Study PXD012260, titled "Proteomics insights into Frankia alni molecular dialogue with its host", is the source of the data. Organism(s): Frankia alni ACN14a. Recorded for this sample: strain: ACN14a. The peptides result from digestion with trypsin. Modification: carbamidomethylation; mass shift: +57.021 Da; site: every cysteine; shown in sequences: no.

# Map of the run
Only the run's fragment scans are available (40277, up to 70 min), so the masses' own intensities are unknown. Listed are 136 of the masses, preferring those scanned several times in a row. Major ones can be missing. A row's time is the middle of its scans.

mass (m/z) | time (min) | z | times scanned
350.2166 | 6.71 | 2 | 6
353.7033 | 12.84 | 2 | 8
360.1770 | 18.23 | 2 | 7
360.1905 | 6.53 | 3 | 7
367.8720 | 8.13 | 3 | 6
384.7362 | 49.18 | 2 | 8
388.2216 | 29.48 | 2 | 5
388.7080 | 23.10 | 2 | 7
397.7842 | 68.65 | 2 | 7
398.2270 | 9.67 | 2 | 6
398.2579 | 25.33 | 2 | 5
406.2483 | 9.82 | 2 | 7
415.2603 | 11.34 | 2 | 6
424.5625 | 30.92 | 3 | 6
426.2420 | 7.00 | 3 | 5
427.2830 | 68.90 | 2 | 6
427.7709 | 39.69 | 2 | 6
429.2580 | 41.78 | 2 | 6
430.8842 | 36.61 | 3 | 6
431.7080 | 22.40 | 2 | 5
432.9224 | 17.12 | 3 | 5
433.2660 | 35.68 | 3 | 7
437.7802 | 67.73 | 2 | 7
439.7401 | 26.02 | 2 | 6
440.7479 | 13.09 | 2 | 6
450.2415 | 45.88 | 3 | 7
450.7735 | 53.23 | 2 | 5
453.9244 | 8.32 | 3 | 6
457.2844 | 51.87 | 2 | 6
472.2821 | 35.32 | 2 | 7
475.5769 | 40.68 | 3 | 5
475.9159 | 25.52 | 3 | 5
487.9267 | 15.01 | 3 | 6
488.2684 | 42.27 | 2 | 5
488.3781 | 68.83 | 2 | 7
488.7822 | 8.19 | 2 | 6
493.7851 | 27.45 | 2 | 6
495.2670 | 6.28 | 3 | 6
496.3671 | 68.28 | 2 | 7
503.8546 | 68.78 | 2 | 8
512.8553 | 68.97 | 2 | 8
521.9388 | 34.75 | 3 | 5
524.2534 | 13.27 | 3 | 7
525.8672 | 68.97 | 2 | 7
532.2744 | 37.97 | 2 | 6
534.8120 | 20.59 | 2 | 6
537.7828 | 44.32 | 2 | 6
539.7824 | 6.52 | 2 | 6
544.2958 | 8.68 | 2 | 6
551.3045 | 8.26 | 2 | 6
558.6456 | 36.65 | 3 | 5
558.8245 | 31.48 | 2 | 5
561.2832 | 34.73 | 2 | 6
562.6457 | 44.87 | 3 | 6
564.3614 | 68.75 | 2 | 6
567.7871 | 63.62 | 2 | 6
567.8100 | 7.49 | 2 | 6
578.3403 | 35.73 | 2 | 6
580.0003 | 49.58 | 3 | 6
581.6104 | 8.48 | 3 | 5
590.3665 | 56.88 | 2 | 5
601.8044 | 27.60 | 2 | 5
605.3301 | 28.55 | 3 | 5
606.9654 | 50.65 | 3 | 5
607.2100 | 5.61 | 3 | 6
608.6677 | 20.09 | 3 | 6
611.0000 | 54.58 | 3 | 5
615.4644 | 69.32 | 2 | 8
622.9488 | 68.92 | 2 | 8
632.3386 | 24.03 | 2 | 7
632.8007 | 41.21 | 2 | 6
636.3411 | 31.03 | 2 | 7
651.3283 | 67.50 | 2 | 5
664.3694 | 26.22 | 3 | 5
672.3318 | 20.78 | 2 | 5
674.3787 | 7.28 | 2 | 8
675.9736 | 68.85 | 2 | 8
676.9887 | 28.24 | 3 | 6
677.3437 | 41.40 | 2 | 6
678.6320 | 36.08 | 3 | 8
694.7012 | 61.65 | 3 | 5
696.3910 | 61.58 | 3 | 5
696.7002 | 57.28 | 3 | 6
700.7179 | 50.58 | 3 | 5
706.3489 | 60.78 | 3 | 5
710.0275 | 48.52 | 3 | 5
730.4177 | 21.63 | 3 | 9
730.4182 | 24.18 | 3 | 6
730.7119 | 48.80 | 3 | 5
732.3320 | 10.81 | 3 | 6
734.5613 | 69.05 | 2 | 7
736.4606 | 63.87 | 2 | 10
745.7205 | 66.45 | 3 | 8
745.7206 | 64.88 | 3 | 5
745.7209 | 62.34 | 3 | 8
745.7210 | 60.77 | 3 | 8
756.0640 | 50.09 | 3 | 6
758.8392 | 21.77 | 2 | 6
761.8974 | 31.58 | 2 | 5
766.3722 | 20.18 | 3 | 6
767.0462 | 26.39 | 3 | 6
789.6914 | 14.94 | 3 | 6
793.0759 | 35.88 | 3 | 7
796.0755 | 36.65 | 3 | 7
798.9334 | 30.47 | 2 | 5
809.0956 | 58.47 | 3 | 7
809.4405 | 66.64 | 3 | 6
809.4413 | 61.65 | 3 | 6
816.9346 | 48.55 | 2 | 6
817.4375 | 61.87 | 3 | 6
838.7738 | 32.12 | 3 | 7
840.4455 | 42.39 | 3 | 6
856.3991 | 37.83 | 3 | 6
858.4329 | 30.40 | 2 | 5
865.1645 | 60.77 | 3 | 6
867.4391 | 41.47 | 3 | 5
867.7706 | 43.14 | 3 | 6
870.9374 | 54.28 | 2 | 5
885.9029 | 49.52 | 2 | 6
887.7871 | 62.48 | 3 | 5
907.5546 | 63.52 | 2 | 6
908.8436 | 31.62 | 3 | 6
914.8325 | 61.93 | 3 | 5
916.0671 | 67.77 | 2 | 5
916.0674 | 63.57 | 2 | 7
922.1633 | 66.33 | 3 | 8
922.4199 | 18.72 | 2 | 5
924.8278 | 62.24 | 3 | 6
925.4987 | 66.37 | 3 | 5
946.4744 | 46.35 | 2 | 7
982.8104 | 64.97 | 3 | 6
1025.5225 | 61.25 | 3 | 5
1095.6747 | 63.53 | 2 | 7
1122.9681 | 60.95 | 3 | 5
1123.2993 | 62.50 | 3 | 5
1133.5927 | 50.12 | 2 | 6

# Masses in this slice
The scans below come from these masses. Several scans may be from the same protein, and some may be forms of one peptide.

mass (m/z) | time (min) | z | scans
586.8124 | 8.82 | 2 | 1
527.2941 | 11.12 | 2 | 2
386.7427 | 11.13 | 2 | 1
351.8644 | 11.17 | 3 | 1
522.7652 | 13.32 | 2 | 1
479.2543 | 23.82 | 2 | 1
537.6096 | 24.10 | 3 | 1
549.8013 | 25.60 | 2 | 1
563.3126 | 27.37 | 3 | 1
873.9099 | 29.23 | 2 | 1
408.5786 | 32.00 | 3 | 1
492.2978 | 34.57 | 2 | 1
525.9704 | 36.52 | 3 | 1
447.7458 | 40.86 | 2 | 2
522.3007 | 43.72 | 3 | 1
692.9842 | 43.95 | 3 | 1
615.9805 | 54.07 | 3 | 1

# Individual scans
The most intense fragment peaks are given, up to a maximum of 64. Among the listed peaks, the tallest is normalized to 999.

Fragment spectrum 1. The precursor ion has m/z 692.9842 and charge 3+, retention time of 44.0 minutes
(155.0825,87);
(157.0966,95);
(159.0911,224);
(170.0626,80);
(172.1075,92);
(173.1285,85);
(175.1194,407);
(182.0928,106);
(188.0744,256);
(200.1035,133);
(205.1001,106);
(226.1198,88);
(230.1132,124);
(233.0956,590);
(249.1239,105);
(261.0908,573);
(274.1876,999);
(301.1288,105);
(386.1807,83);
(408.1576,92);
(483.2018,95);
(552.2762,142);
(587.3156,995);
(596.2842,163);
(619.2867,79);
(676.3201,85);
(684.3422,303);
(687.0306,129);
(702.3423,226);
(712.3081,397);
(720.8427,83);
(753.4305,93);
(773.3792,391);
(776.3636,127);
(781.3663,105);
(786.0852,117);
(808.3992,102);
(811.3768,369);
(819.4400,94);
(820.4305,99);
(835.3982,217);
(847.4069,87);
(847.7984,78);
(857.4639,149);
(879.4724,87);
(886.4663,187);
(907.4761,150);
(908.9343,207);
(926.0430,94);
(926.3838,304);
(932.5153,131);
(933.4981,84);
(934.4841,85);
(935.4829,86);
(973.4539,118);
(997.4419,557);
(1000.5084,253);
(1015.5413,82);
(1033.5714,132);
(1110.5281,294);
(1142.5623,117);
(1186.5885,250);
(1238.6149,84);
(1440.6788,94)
Top hit: MEFTQSDKLADVCYDVR [0.99]
Protein: alanine transaminase (FRAAL0078, Q0RUH9)
Peak identities:
m/z 175.1194: y1
m/z 274.1876: y2
m/z 552.2762: y4
m/z 712.3081: y5
m/z 811.3768: y6
m/z 997.4419: y8
m/z 1110.5281: y9
m/z 1238.6149: y10
m/z 1440.6788: y12
m/z 720.8427: y12++
m/z 835.3982: y14++
m/z 908.9343: y15++
m/z 973.4539: y16++
m/z 261.0908: b2
m/z 408.1576: b3
m/z 776.3636: y13-NH3++
m/z 233.0956: a2
m/z 230.1132: int TQ
m/z 249.1239: int FT
Probable co-eluting peptide: QAWNLADPESVR, charge 2, m/z 693.35; its peaks: b2 200.1035, b3 386.1807, y5 587.3156, b6 684.3422, y6 702.3423, y7 773.3792, y8 886.4663, y9 1000.5084, y10 1186.5885

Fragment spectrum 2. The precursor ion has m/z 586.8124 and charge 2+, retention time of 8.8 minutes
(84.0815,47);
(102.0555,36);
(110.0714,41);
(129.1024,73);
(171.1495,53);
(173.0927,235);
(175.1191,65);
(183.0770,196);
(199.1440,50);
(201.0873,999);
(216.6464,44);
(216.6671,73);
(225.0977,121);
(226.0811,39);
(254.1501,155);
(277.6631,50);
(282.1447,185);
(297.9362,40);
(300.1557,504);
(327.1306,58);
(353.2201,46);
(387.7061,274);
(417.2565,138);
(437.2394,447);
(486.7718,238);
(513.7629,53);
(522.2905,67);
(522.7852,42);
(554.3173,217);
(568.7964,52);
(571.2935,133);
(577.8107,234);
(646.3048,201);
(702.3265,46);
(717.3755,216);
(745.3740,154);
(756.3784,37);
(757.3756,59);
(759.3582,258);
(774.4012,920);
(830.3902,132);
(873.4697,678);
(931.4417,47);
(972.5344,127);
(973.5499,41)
Top hit: EAVVGYHNRK [0.99]
Protein: alanine transaminase (FRAAL0078, Q0RUH9)
Peak identities:
m/z 417.2565: y3
m/z 554.3173: y4
m/z 717.3755: y5
m/z 774.4012: y6
m/z 387.7061: y6++
m/z 873.4697: y7
m/z 437.2394: y7++
m/z 972.5344: y8
m/z 486.7718: y8++
m/z 522.2905: y9++
m/z 201.0873: b2
m/z 300.1557: b3
m/z 756.3784: b7
m/z 513.7629: b9++
m/z 129.1024: y1-H2O
m/z 757.3756: y6-NH3
m/z 183.0770: b2-H2O
m/z 282.1447: b3-H2O
m/z 102.0555: a1
m/z 173.0927: a2
m/z 577.8107: parent-H2O++
m/z 171.1495: int VV-CO
m/z 199.1440: int VV
m/z 84.0815: immonium K-NH3
m/z 110.0714: immonium H
Probable co-eluting peptide: ENTAGMATSHR, charge 2, m/z 587.77; its peaks: y1 175.1191, y5 571.2935, y7 759.3582, y8 830.3902, y9 931.4417

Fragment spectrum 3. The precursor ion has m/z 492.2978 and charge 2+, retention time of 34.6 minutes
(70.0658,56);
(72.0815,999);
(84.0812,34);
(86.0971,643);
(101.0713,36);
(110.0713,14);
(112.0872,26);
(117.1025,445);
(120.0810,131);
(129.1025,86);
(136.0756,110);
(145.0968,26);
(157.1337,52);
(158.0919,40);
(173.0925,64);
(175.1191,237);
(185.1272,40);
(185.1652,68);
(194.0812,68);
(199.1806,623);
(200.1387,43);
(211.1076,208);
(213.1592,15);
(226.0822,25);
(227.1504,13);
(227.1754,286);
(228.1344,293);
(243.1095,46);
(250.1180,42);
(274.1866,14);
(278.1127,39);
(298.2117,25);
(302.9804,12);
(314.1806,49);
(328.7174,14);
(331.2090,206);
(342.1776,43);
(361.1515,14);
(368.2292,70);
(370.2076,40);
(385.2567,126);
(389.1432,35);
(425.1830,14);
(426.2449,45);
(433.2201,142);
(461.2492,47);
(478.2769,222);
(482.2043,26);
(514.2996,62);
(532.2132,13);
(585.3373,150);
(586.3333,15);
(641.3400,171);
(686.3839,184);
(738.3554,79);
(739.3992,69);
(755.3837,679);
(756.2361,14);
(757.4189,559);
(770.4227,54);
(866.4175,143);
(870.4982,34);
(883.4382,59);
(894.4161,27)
Top hit: LLATAEPLR [0.99]
Protein: Exodeoxyribonuclease V (FRAAL2853, Q0RLV7)
Peak identities:
m/z 175.1191: y1
m/z 385.2567: y3
m/z 514.2996: y4
m/z 585.3373: y5
m/z 686.3839: y6
m/z 757.4189: y7
m/z 870.4982: y8
m/z 227.1754: b2
m/z 298.2117: b3
m/z 158.0919: y1-NH3
m/z 368.2292: y3-NH3
m/z 370.2076: y7-H2O++
m/z 199.1806: a2
m/z 70.0658: immonium P
m/z 86.0971: immonium L/I
m/z 112.0872: immonium R-NH3
Probable co-eluting peptide: VQNYFGVR, charge 2, m/z 491.76; its peaks: b2 228.1344, y2 274.1866, y3 331.2090, b3 342.1776, y4 478.2769, y5 641.3400, y6 755.3837, y7 883.4382

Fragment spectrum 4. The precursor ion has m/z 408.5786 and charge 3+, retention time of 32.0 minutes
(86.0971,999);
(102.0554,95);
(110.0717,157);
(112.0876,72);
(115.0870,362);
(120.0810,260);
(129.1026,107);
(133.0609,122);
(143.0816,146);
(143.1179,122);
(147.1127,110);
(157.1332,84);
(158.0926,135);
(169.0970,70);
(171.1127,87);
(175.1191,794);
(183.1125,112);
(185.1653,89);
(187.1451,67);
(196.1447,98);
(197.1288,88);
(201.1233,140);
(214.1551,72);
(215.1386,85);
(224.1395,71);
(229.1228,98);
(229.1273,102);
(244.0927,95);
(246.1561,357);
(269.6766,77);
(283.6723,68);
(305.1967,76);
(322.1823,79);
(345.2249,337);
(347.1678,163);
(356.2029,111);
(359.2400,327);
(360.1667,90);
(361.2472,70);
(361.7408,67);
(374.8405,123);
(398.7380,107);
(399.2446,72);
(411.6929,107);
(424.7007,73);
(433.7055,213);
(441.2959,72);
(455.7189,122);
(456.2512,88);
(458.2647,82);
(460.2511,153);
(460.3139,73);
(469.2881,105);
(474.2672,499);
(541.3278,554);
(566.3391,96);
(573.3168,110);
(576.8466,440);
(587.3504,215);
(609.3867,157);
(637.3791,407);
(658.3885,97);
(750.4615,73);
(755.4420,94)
Top hit: AAGRLPALEVAR [0.99]
Protein: non-specific serine/threonine protein kinase (FRAAL3292, Q0RKM1)
Peak identities:
m/z 175.1191: y1
m/z 246.1561: y2
m/z 345.2249: y3
m/z 474.2672: y4
m/z 587.3504: y5
m/z 658.3885: y6
m/z 755.4420: y7
m/z 541.3278: y10++
m/z 576.8466: y11++
m/z 143.0816: b2
m/z 356.2029: b4
m/z 469.2881: b5
m/z 566.3391: b6
m/z 283.6723: b6++
m/z 637.3791: b7
m/z 750.4615: b8
m/z 158.0926: y1-NH3
m/z 229.1273: y2-NH3
m/z 229.1228: y4-NH3++
m/z 115.0870: a2
m/z 441.2959: a5
m/z 609.3867: a7
m/z 143.1179: int VA-CO
m/z 169.0970: int PA
m/z 171.1127: int VA
m/z 86.0971: immonium L/I
m/z 102.0554: immonium E
m/z 112.0876: immonium R-NH3

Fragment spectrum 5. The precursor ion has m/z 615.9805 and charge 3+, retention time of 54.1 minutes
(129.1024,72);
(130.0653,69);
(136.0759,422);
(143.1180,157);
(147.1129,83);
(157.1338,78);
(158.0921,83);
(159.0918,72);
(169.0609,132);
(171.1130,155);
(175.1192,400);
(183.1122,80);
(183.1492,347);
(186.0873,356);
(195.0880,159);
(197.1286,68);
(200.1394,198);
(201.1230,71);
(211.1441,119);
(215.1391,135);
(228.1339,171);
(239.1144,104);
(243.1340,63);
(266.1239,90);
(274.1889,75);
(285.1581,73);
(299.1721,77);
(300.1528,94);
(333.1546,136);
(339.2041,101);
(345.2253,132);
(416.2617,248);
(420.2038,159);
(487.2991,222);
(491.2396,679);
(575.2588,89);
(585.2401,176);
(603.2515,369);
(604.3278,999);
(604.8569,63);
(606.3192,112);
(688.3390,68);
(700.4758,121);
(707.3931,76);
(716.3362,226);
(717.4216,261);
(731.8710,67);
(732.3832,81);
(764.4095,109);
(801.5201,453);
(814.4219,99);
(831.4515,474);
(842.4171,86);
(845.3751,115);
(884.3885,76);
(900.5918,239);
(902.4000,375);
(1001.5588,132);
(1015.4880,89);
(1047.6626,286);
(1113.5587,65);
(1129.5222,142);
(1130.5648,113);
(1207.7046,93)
Top hit: GHASSYIEGLNILANMR [0.99]
Protein: alanine transaminase (FRAAL0078, Q0RUH9)
Peak identities:
m/z 175.1192: y1
m/z 420.2038: y3
m/z 491.2396: y4
m/z 604.3278: y5
m/z 831.4515: y7
m/z 1001.5588: y9
m/z 195.0880: b2
m/z 266.1239: b3
m/z 603.2515: b6
m/z 716.3362: b7
m/z 845.3751: b8
m/z 902.4000: b9
m/z 1015.4880: b10
m/z 1129.5222: b11
m/z 158.0921: y1-NH3
m/z 814.4219: y7-NH3
m/z 1113.5587: y10-NH3
m/z 585.2401: b6-H2O
m/z 884.3885: b9-H2O
m/z 575.2588: a6
m/z 688.3390: a7
m/z 143.1180: int GL-CO
m/z 171.1130: int GL
m/z 200.1394: int LN-CO
m/z 215.1391: int IE-CO
m/z 228.1339: int LN
m/z 243.1340: int IE
m/z 285.1581: int GLN
m/z 299.1721: int LAN
m/z 136.0759: immonium Y
Probable co-eluting peptide: GQFVTTVLLVR, charge 2, m/z 616.87; its peaks: b2 186.0873, y2 274.1889, b3 333.1546, y6 700.4758, y7 801.5201, y8 900.5918, y9 1047.6626

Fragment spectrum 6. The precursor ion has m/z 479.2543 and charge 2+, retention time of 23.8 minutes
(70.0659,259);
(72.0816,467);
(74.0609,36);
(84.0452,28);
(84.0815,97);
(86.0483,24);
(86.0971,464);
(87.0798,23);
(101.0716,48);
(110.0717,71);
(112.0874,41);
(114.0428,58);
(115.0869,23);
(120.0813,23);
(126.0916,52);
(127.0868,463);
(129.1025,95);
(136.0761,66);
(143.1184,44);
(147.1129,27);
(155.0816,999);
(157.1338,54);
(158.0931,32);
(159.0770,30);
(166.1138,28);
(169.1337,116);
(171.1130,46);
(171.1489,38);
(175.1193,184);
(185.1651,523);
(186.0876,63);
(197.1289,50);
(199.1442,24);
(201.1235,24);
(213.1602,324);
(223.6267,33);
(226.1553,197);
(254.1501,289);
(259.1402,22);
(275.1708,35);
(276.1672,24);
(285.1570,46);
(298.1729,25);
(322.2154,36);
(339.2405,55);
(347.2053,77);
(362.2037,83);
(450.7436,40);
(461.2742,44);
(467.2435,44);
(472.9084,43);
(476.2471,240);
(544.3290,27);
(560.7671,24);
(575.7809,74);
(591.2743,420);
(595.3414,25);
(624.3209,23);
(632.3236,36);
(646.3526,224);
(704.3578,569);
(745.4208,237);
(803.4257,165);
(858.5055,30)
Top hit: GPVLDEATR [0.99]
Protein: alanine transaminase (FRAAL0078, Q0RUH9)
Peak identities:
m/z 175.1193: y1
m/z 276.1672: y2
m/z 347.2053: y3
m/z 476.2471: y4
m/z 591.2743: y5
m/z 704.3578: y6
m/z 803.4257: y7
m/z 450.7436: y8++
m/z 155.0816: b2
m/z 254.1501: b3
m/z 158.0931: y1-NH3
m/z 259.1402: y2-NH3
m/z 127.0868: a2
m/z 226.1553: a3
m/z 169.1337: int PV-CO
m/z 197.1289: int PV
m/z 70.0659: immonium P
m/z 72.0816: immonium V
m/z 74.0609: immonium T
m/z 84.0452: immonium E-H2O
m/z 86.0971: immonium L/I
m/z 112.0874: immonium R-NH3
Probable co-eluting peptide: VLVGQVSGAK, charge 2, m/z 479.29; its peaks: y1 147.1129, b2 213.1602, y3 275.1708, y4 362.2037, y5 461.2742, y7 646.3526, y8 745.4208, y9 858.5055

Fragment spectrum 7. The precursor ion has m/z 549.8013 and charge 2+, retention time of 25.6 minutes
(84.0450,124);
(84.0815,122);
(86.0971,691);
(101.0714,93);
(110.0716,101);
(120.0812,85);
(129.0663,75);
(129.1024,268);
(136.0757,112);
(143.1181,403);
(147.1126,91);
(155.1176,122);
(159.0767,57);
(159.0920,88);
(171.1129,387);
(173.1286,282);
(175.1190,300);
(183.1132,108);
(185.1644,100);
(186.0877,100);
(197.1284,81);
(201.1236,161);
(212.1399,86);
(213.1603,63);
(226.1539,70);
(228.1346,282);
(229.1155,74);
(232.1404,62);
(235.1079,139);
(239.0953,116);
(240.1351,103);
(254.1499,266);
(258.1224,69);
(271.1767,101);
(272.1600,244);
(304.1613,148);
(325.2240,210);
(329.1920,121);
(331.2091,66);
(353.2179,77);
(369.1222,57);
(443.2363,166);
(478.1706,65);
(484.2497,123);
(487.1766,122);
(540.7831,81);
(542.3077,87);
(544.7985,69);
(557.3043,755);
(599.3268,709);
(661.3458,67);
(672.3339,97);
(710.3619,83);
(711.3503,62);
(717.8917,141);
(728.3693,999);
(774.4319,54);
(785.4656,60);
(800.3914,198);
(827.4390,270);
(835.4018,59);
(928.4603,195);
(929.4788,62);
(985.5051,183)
Top hit: LGTVEGVNGPR [0.99]
Protein: Exodeoxyribonuclease V (FRAAL2853, Q0RLV7)
Peak identities:
m/z 175.1190: y1
m/z 329.1920: y3
m/z 443.2363: y4
m/z 542.3077: y5
m/z 599.3268: y6
m/z 728.3693: y7
m/z 985.5051: y10
m/z 171.1129: b2
m/z 272.1600: b3
m/z 710.3619: y7-H2O
m/z 484.2497: y10-H2O++
m/z 254.1499: b3-H2O
m/z 353.2179: b4-H2O
m/z 143.1181: a2
m/z 159.0767: int GT
m/z 173.1286: int TV-CO
m/z 183.1132: int TV-H2O
m/z 201.1236: int TV
m/z 84.0450: immonium E-H2O
m/z 86.0971: immonium L/I
Probable co-eluting peptide: GLGAGADPEVGR, charge 2, m/z 549.78; its peaks: b3 228.1346, y2 232.1404, y3 331.2091, y5 557.3043, y6 672.3339, y8 800.3914

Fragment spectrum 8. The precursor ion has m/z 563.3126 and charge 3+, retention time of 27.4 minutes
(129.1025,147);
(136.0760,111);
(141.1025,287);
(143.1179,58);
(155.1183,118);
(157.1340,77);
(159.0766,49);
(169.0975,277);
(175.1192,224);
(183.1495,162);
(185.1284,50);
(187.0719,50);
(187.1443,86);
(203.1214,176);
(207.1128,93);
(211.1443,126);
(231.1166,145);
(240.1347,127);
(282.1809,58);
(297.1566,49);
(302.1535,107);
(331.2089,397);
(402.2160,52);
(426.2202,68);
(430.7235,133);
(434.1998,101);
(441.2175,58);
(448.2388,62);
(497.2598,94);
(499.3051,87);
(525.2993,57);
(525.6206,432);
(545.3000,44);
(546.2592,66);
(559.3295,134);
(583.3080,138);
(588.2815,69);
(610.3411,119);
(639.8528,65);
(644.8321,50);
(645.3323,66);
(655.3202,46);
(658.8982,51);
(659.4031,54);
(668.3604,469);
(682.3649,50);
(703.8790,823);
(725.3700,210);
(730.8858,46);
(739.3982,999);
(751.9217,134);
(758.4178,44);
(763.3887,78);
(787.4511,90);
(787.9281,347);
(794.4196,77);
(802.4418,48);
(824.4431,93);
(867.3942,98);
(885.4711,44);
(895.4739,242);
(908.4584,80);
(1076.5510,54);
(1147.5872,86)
Top hit: LPAAGITRPEHVDVGR [0.99]
Protein: Exodeoxyribonuclease V (FRAAL2853, Q0RLV7)
Peak identities:
m/z 175.1192: y1
m/z 331.2089: y3
m/z 545.3000: y5
m/z 682.3649: y6
m/z 908.4584: y8
m/z 583.3080: y10++
m/z 639.8528: y11++
m/z 668.3604: y12++
m/z 703.8790: y13++
m/z 739.3982: y14++
m/z 787.9281: y15++
m/z 525.6206: y15+++
m/z 211.1443: b2
m/z 282.1809: b3
m/z 730.8858: y14-NH3++
m/z 183.1495: a2
m/z 141.1025: int PA-CO
m/z 169.0975: int PA
m/z 240.1347: int PAA
m/z 297.1566: int PAAG

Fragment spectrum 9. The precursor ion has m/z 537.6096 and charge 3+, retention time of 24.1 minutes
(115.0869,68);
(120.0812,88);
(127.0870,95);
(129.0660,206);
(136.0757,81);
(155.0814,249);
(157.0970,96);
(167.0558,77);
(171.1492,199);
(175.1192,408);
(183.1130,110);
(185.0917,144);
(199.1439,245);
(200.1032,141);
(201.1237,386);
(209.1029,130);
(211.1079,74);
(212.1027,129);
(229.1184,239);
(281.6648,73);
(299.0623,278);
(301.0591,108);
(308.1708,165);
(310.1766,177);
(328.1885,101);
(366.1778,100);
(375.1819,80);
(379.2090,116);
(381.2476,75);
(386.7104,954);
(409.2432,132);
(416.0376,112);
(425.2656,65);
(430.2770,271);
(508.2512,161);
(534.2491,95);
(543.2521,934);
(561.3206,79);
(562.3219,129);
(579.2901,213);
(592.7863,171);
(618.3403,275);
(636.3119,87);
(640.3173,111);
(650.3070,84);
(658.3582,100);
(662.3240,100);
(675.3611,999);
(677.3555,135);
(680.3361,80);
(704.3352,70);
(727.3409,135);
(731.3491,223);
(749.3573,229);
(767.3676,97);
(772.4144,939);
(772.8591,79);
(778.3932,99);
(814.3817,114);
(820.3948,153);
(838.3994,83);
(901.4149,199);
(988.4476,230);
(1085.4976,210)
Top hit: EVVVVPSSSSGEAAHR [0.99]
Protein: Exodeoxyribonuclease V (FRAAL2853, Q0RLV7)
Peak identities:
m/z 175.1192: y1
m/z 640.3173: y6
m/z 814.3817: y8
m/z 901.4149: y9
m/z 988.4476: y10
m/z 1085.4976: y11
m/z 543.2521: y11++
m/z 592.7863: y12++
m/z 229.1184: b2
m/z 328.1885: b3
m/z 534.2491: y11-H2O++
m/z 211.1079: b2-H2O
m/z 310.1766: b3-H2O
m/z 409.2432: b4-H2O
m/z 201.1237: a2
Probable co-eluting peptide: VAHAEATSAPGGMGVVR, charge 3, m/z 537.28; its peaks: b3 308.1708, b4 379.2090, y4 430.2770, b5 508.2512, y5 561.3206, b6 579.2901, y6 618.3403, y7 675.3611, b7 680.3361, b8 767.3676, y8 772.4144

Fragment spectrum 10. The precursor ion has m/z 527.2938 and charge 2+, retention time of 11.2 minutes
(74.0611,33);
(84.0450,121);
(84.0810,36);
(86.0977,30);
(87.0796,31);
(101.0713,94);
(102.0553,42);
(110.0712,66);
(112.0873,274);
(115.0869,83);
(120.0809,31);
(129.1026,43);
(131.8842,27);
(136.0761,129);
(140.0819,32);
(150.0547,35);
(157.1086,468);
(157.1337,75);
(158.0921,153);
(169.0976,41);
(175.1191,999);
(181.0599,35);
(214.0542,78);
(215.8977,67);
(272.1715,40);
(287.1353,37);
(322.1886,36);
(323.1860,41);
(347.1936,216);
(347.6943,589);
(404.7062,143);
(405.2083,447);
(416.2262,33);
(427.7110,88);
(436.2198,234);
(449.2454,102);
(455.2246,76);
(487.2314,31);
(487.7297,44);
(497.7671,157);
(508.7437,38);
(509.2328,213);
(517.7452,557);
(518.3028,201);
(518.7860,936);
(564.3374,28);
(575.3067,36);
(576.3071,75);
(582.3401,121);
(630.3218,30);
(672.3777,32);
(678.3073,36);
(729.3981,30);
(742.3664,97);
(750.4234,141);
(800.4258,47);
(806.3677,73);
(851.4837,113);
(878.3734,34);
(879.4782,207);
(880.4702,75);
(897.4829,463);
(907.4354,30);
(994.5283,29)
Top hit: RPAVASPAER [0.99]
Protein: non-specific serine/threonine protein kinase (FRAAL3292, Q0RKM1)
Peak identities:
m/z 175.1191: y1
m/z 630.3218: y6
m/z 729.3981: y7
m/z 800.4258: y8
m/z 897.4829: y9
m/z 449.2454: y9++
m/z 582.3401: b6
m/z 750.4234: b8
m/z 879.4782: b9
m/z 157.1086: y1-H2O
m/z 158.0921: y1-NH3
m/z 287.1353: y2-NH3
m/z 455.2246: y4-NH3
m/z 518.7860: parent-NH3++
m/z 84.0450: immonium E-H2O
m/z 102.0553: immonium E
m/z 112.0873: immonium R-NH3

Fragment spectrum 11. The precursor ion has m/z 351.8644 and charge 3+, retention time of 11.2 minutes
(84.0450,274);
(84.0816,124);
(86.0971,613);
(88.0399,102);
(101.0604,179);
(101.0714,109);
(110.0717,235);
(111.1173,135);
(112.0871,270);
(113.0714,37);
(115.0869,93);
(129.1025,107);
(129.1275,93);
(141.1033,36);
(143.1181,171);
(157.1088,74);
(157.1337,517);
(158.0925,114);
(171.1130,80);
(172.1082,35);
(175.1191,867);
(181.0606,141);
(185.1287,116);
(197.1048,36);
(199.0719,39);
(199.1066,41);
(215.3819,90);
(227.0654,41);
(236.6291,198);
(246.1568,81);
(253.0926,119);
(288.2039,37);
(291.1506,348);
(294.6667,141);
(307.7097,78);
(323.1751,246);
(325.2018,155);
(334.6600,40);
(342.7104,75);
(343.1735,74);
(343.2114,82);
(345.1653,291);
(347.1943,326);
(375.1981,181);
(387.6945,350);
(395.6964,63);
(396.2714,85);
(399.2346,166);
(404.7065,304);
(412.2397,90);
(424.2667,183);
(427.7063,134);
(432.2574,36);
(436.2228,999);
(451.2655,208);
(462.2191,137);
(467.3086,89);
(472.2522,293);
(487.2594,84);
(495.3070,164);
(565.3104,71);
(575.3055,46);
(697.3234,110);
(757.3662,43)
Top hit: RPAVASPAER [0.99]
Protein: non-specific serine/threonine protein kinase (FRAAL3292, Q0RKM1)
Peak identities:
m/z 175.1191: y1
m/z 375.1981: y3
m/z 472.2522: y4
m/z 236.6291: y4++
m/z 325.2018: b3
m/z 424.2667: b4
m/z 495.3070: b5
m/z 157.1088: y1-H2O
m/z 158.0925: y1-NH3
m/z 565.3104: b6-NH3
m/z 396.2714: a4
m/z 467.3086: a5
m/z 84.0450: immonium E-H2O
m/z 112.0871: immonium R-NH3

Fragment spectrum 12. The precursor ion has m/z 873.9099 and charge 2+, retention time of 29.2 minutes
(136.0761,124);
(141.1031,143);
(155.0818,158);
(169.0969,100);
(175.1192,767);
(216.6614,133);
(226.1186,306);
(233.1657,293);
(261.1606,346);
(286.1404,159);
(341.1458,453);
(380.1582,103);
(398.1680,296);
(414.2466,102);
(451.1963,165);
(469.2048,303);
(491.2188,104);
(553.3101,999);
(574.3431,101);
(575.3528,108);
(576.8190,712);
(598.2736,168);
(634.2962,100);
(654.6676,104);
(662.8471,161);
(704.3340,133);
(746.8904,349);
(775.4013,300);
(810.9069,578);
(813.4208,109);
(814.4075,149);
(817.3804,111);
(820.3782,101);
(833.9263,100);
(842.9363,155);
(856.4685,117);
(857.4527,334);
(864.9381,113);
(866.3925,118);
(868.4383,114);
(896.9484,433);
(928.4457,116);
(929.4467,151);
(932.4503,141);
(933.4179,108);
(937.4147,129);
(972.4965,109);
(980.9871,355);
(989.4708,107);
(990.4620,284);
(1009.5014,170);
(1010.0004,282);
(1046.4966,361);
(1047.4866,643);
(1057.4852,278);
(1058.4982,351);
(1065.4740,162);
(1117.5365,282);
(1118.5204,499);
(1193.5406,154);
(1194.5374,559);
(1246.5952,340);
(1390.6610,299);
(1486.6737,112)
Top hit: VDAAGSGAAGGLDAAASGGDR via the M+1 peak [0.90]
Protein: non-specific serine/threonine protein kinase (FRAAL3292, Q0RKM1)
Peak identities:
m/z 175.1192: y1
m/z 491.2188: y5
m/z 704.3340: y8
m/z 932.4503: y10
m/z 989.4708: y11
m/z 1046.4966: y12
m/z 1117.5365: y13
m/z 286.1404: b3

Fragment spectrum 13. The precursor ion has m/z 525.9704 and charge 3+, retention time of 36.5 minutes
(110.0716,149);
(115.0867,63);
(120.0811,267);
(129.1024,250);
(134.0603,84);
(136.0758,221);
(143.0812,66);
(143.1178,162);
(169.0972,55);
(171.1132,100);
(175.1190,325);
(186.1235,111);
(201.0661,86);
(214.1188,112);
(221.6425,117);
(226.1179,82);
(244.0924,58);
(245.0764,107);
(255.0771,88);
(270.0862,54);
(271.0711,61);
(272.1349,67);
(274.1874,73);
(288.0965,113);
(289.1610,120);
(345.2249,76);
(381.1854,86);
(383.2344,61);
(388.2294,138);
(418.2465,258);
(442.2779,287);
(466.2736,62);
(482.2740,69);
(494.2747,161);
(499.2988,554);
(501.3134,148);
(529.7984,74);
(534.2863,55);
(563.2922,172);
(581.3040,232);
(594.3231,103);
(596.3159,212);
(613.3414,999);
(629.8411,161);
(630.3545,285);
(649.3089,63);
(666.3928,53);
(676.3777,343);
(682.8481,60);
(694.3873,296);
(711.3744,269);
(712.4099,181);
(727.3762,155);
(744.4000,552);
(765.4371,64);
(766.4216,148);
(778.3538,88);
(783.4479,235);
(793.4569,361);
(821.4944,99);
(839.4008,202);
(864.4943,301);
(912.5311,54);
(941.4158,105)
Top hit: AATHLSIVAVNGPAVR [0.99]
Protein: Exodeoxyribonuclease V (FRAAL2853, Q0RLV7)
Peak identities:
m/z 175.1190: y1
m/z 274.1874: y2
m/z 345.2249: y3
m/z 442.2779: y4
m/z 221.6425: y4++
m/z 499.2988: y5
m/z 613.3414: y6
m/z 712.4099: y7
m/z 783.4479: y8
m/z 143.0812: b2
m/z 381.1854: b4
m/z 494.2747: b5
m/z 581.3040: b6
m/z 694.3873: b7
m/z 793.4569: b8
m/z 864.4943: b9
m/z 482.2740: y5-NH3
m/z 596.3159: y6-NH3
m/z 766.4216: y8-NH3
m/z 226.1179: b3-H2O
m/z 563.2922: b6-H2O
m/z 676.3777: b7-H2O
m/z 388.2294: b8-H2O++
m/z 115.0867: a2
m/z 666.3928: a7
m/z 143.1178: int VA-CO
m/z 169.0972: int PA
m/z 171.1132: int VA
m/z 186.1235: int VN-CO
m/z 214.1188: int VN
m/z 110.0716: immonium H

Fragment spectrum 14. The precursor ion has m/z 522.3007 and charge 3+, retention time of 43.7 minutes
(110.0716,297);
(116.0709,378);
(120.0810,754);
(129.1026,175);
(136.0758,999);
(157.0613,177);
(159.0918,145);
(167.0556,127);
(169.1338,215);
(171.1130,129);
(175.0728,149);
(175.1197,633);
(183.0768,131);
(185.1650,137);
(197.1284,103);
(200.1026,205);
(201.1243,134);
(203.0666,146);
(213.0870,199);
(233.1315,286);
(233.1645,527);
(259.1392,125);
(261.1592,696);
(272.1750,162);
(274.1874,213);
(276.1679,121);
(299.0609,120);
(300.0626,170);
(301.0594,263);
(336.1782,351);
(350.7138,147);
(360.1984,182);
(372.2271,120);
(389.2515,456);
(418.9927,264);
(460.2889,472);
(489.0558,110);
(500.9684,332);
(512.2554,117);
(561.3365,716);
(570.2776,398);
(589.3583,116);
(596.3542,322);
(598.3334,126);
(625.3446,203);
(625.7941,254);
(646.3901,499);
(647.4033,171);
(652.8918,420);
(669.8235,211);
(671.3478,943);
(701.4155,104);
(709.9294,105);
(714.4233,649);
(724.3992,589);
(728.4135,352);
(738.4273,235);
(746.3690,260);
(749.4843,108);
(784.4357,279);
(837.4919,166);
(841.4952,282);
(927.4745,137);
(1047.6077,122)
Top hit: M[Oxidation]LTRPLIYTALTR [0.99]
Protein: Exodeoxyribonuclease V (FRAAL2853, Q0RLV7)
Peak identities:
m/z 175.1197: y1
m/z 276.1679: y2
m/z 389.2515: y3
m/z 460.2889: y4
m/z 561.3365: y5
m/z 724.3992: y6
m/z 837.4919: y7
m/z 1047.6077: y9
m/z 652.8918: y11++
m/z 728.4135: b6
m/z 841.4952: b7
m/z 259.1392: y2-NH3
m/z 372.2271: y3-NH3
m/z 197.1284: b2-CH4SO
m/z 233.1315: a2
m/z 500.9684: parent-CH4SO+++
m/z 136.0758: immonium Y

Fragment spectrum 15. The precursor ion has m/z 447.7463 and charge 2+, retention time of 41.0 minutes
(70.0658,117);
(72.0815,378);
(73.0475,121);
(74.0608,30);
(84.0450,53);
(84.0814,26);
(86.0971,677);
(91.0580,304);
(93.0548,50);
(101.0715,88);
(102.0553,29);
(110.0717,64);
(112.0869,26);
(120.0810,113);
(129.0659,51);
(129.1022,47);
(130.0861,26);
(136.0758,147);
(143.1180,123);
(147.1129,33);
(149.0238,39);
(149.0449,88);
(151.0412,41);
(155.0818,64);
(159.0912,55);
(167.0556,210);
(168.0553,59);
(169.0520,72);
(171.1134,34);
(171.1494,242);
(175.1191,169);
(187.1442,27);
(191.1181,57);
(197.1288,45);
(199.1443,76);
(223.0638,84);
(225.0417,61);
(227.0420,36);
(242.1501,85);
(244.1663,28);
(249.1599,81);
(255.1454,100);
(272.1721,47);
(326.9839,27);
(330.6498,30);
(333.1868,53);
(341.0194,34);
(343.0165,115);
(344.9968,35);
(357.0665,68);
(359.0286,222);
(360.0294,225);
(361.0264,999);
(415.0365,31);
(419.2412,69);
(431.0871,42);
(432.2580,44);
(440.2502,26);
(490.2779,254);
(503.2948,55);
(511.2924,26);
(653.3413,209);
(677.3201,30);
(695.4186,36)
Top hit: GALYAFPR [0.99]
Protein: alanine transaminase (FRAAL0078, Q0RUH9)
Peak identities:
m/z 175.1191: y1
m/z 272.1721: y2
m/z 419.2412: y3
m/z 490.2779: y4
m/z 653.3413: y5
m/z 129.0659: b2
m/z 242.1501: b3
m/z 255.1454: y2-NH3
m/z 101.0715: a2
m/z 70.0658: immonium P
m/z 86.0971: immonium L/I
m/z 112.0869: immonium R-NH3
m/z 120.0810: immonium F
m/z 136.0758: immonium Y

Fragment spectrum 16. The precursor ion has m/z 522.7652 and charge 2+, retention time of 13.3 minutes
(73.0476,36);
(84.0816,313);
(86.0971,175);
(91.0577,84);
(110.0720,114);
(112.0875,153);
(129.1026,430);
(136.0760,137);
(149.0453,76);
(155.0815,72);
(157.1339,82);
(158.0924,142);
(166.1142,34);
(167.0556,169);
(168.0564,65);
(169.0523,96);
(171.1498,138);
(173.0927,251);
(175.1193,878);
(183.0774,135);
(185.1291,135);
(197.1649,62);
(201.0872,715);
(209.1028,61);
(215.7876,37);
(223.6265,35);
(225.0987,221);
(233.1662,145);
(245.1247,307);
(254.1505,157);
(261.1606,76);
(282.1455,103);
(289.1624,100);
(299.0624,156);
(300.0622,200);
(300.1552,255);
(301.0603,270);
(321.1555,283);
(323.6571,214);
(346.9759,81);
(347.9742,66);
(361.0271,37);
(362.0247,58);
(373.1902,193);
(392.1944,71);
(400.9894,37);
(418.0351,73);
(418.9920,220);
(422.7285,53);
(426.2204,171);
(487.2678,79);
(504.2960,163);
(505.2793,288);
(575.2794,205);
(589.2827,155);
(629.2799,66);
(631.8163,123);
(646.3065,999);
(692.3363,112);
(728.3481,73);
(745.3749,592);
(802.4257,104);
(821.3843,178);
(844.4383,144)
Relative to scan 2, the neutral mass is about 128.09 Da lighter. The peaks in common include scan 2's b2 and b3. Shifted by that mass, divided by the ion's charge: that scan's y3 to 289.1624 (y2 here), y4 to 426.2204 (y3 here), y5 to 589.2827 (y4 here), y6 to 646.3065 (y5 here), y6++ to 323.6571 (y5++ here).
Top hit: EAVVGYHNR [0.99]
Protein: alanine transaminase (FRAAL0078, Q0RUH9)
Peak identities:
m/z 175.1193: y1
m/z 289.1624: y2
m/z 426.2204: y3
m/z 589.2827: y4
m/z 646.3065: y5
m/z 323.6571: y5++
m/z 745.3749: y6
m/z 373.1902: y6++
m/z 844.4383: y7
m/z 422.7285: y7++
m/z 201.0872: b2
m/z 300.1552: b3
m/z 158.0924: y1-NH3
m/z 629.2799: y5-NH3
m/z 728.3481: y6-NH3
m/z 183.0774: b2-H2O
m/z 282.1455: b3-H2O
m/z 173.0927: a2
m/z 110.0720: immonium H
m/z 112.0875: immonium R-NH3
m/z 136.0760: immonium Y

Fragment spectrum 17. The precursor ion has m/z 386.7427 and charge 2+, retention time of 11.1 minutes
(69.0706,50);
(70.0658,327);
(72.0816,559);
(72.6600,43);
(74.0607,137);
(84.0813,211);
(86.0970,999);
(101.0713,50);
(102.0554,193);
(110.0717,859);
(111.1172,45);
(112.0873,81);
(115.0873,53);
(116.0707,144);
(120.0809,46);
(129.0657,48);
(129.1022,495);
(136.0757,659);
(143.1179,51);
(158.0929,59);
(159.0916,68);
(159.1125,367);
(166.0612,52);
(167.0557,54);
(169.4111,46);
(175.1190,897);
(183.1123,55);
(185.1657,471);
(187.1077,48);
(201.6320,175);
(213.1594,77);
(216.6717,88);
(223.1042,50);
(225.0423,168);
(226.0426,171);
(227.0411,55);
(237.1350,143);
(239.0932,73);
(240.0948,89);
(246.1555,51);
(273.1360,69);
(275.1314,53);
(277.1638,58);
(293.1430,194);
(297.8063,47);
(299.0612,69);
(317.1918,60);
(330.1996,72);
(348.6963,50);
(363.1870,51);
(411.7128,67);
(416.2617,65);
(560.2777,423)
Top hit: LVSRAAR [0.65]
Protein: Homocitrate synthase (nifV, Q0RAV3), if the peptide is right
Peak identities:
m/z 175.1190: y1
m/z 246.1555: y2
m/z 317.1918: y3
m/z 330.1996: y6++
m/z 213.1594: b2
m/z 158.0929: y1-NH3
m/z 185.1657: a2
m/z 72.0816: immonium V
m/z 86.0970: immonium L/I
m/z 112.0873: immonium R-NH3

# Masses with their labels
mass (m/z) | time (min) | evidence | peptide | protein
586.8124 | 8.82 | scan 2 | EAVVGYHNRK | alanine transaminase (Q0RUH9)
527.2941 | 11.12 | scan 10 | RPAVASPAER | non-specific serine/threonine protein kinase (Q0RKM1)
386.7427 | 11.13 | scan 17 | LVSRAAR (uncertain) | nifV, if the peptide is right
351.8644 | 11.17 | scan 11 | RPAVASPAER | non-specific serine/threonine protein kinase (Q0RKM1)
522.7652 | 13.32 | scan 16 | EAVVGYHNR | alanine transaminase (Q0RUH9)
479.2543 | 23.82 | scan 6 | GPVLDEATR | alanine transaminase (Q0RUH9)
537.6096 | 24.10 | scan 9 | EVVVVPSSSSGEAAHR | Exodeoxyribonuclease V (Q0RLV7)
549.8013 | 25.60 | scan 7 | LGTVEGVNGPR | Exodeoxyribonuclease V (Q0RLV7)
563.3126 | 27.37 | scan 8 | LPAAGITRPEHVDVGR | Exodeoxyribonuclease V (Q0RLV7)
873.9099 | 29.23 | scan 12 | VDAAGSGAAGGLDAAASGGDR via the M+1 peak | non-specific serine/threonine protein kinase (Q0RKM1)
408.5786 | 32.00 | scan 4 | AAGRLPALEVAR | non-specific serine/threonine protein kinase (Q0RKM1)
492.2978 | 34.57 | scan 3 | LLATAEPLR | Exodeoxyribonuclease V (Q0RLV7)
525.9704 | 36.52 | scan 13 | AATHLSIVAVNGPAVR | Exodeoxyribonuclease V (Q0RLV7)
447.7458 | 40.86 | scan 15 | GALYAFPR | alanine transaminase (Q0RUH9)
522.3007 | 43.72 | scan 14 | M[Oxidation]LTRPLIYTALTR | Exodeoxyribonuclease V (Q0RLV7)
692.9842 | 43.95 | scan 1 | MEFTQSDKLADVCYDVR | alanine transaminase (Q0RUH9)
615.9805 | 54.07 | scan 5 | GHASSYIEGLNILANMR | alanine transaminase (Q0RUH9)

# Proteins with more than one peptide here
- Scans 1, 2, 5, 6, 15 and 16: 6 peptides of alanine transaminase (FRAAL0078, Q0RUH9). These scans cover residues 1-26, 78-87, 258-274 and 329-336 of its 404 residues.
- Scans 3, 7, 8, 9, 13 and 14: 6 peptides of Exodeoxyribonuclease V (FRAAL2853, Q0RLV7). These scans cover residues 64-90, 247-255, 541-556 and 693-721 of its 805 residues.
- Scans 4, 10, 11 and 12: 3 peptides of non-specific serine/threonine protein kinase (FRAAL3292, Q0RKM1). These scans cover residues 50-59, 112-123 and 399-419 of its 694 residues.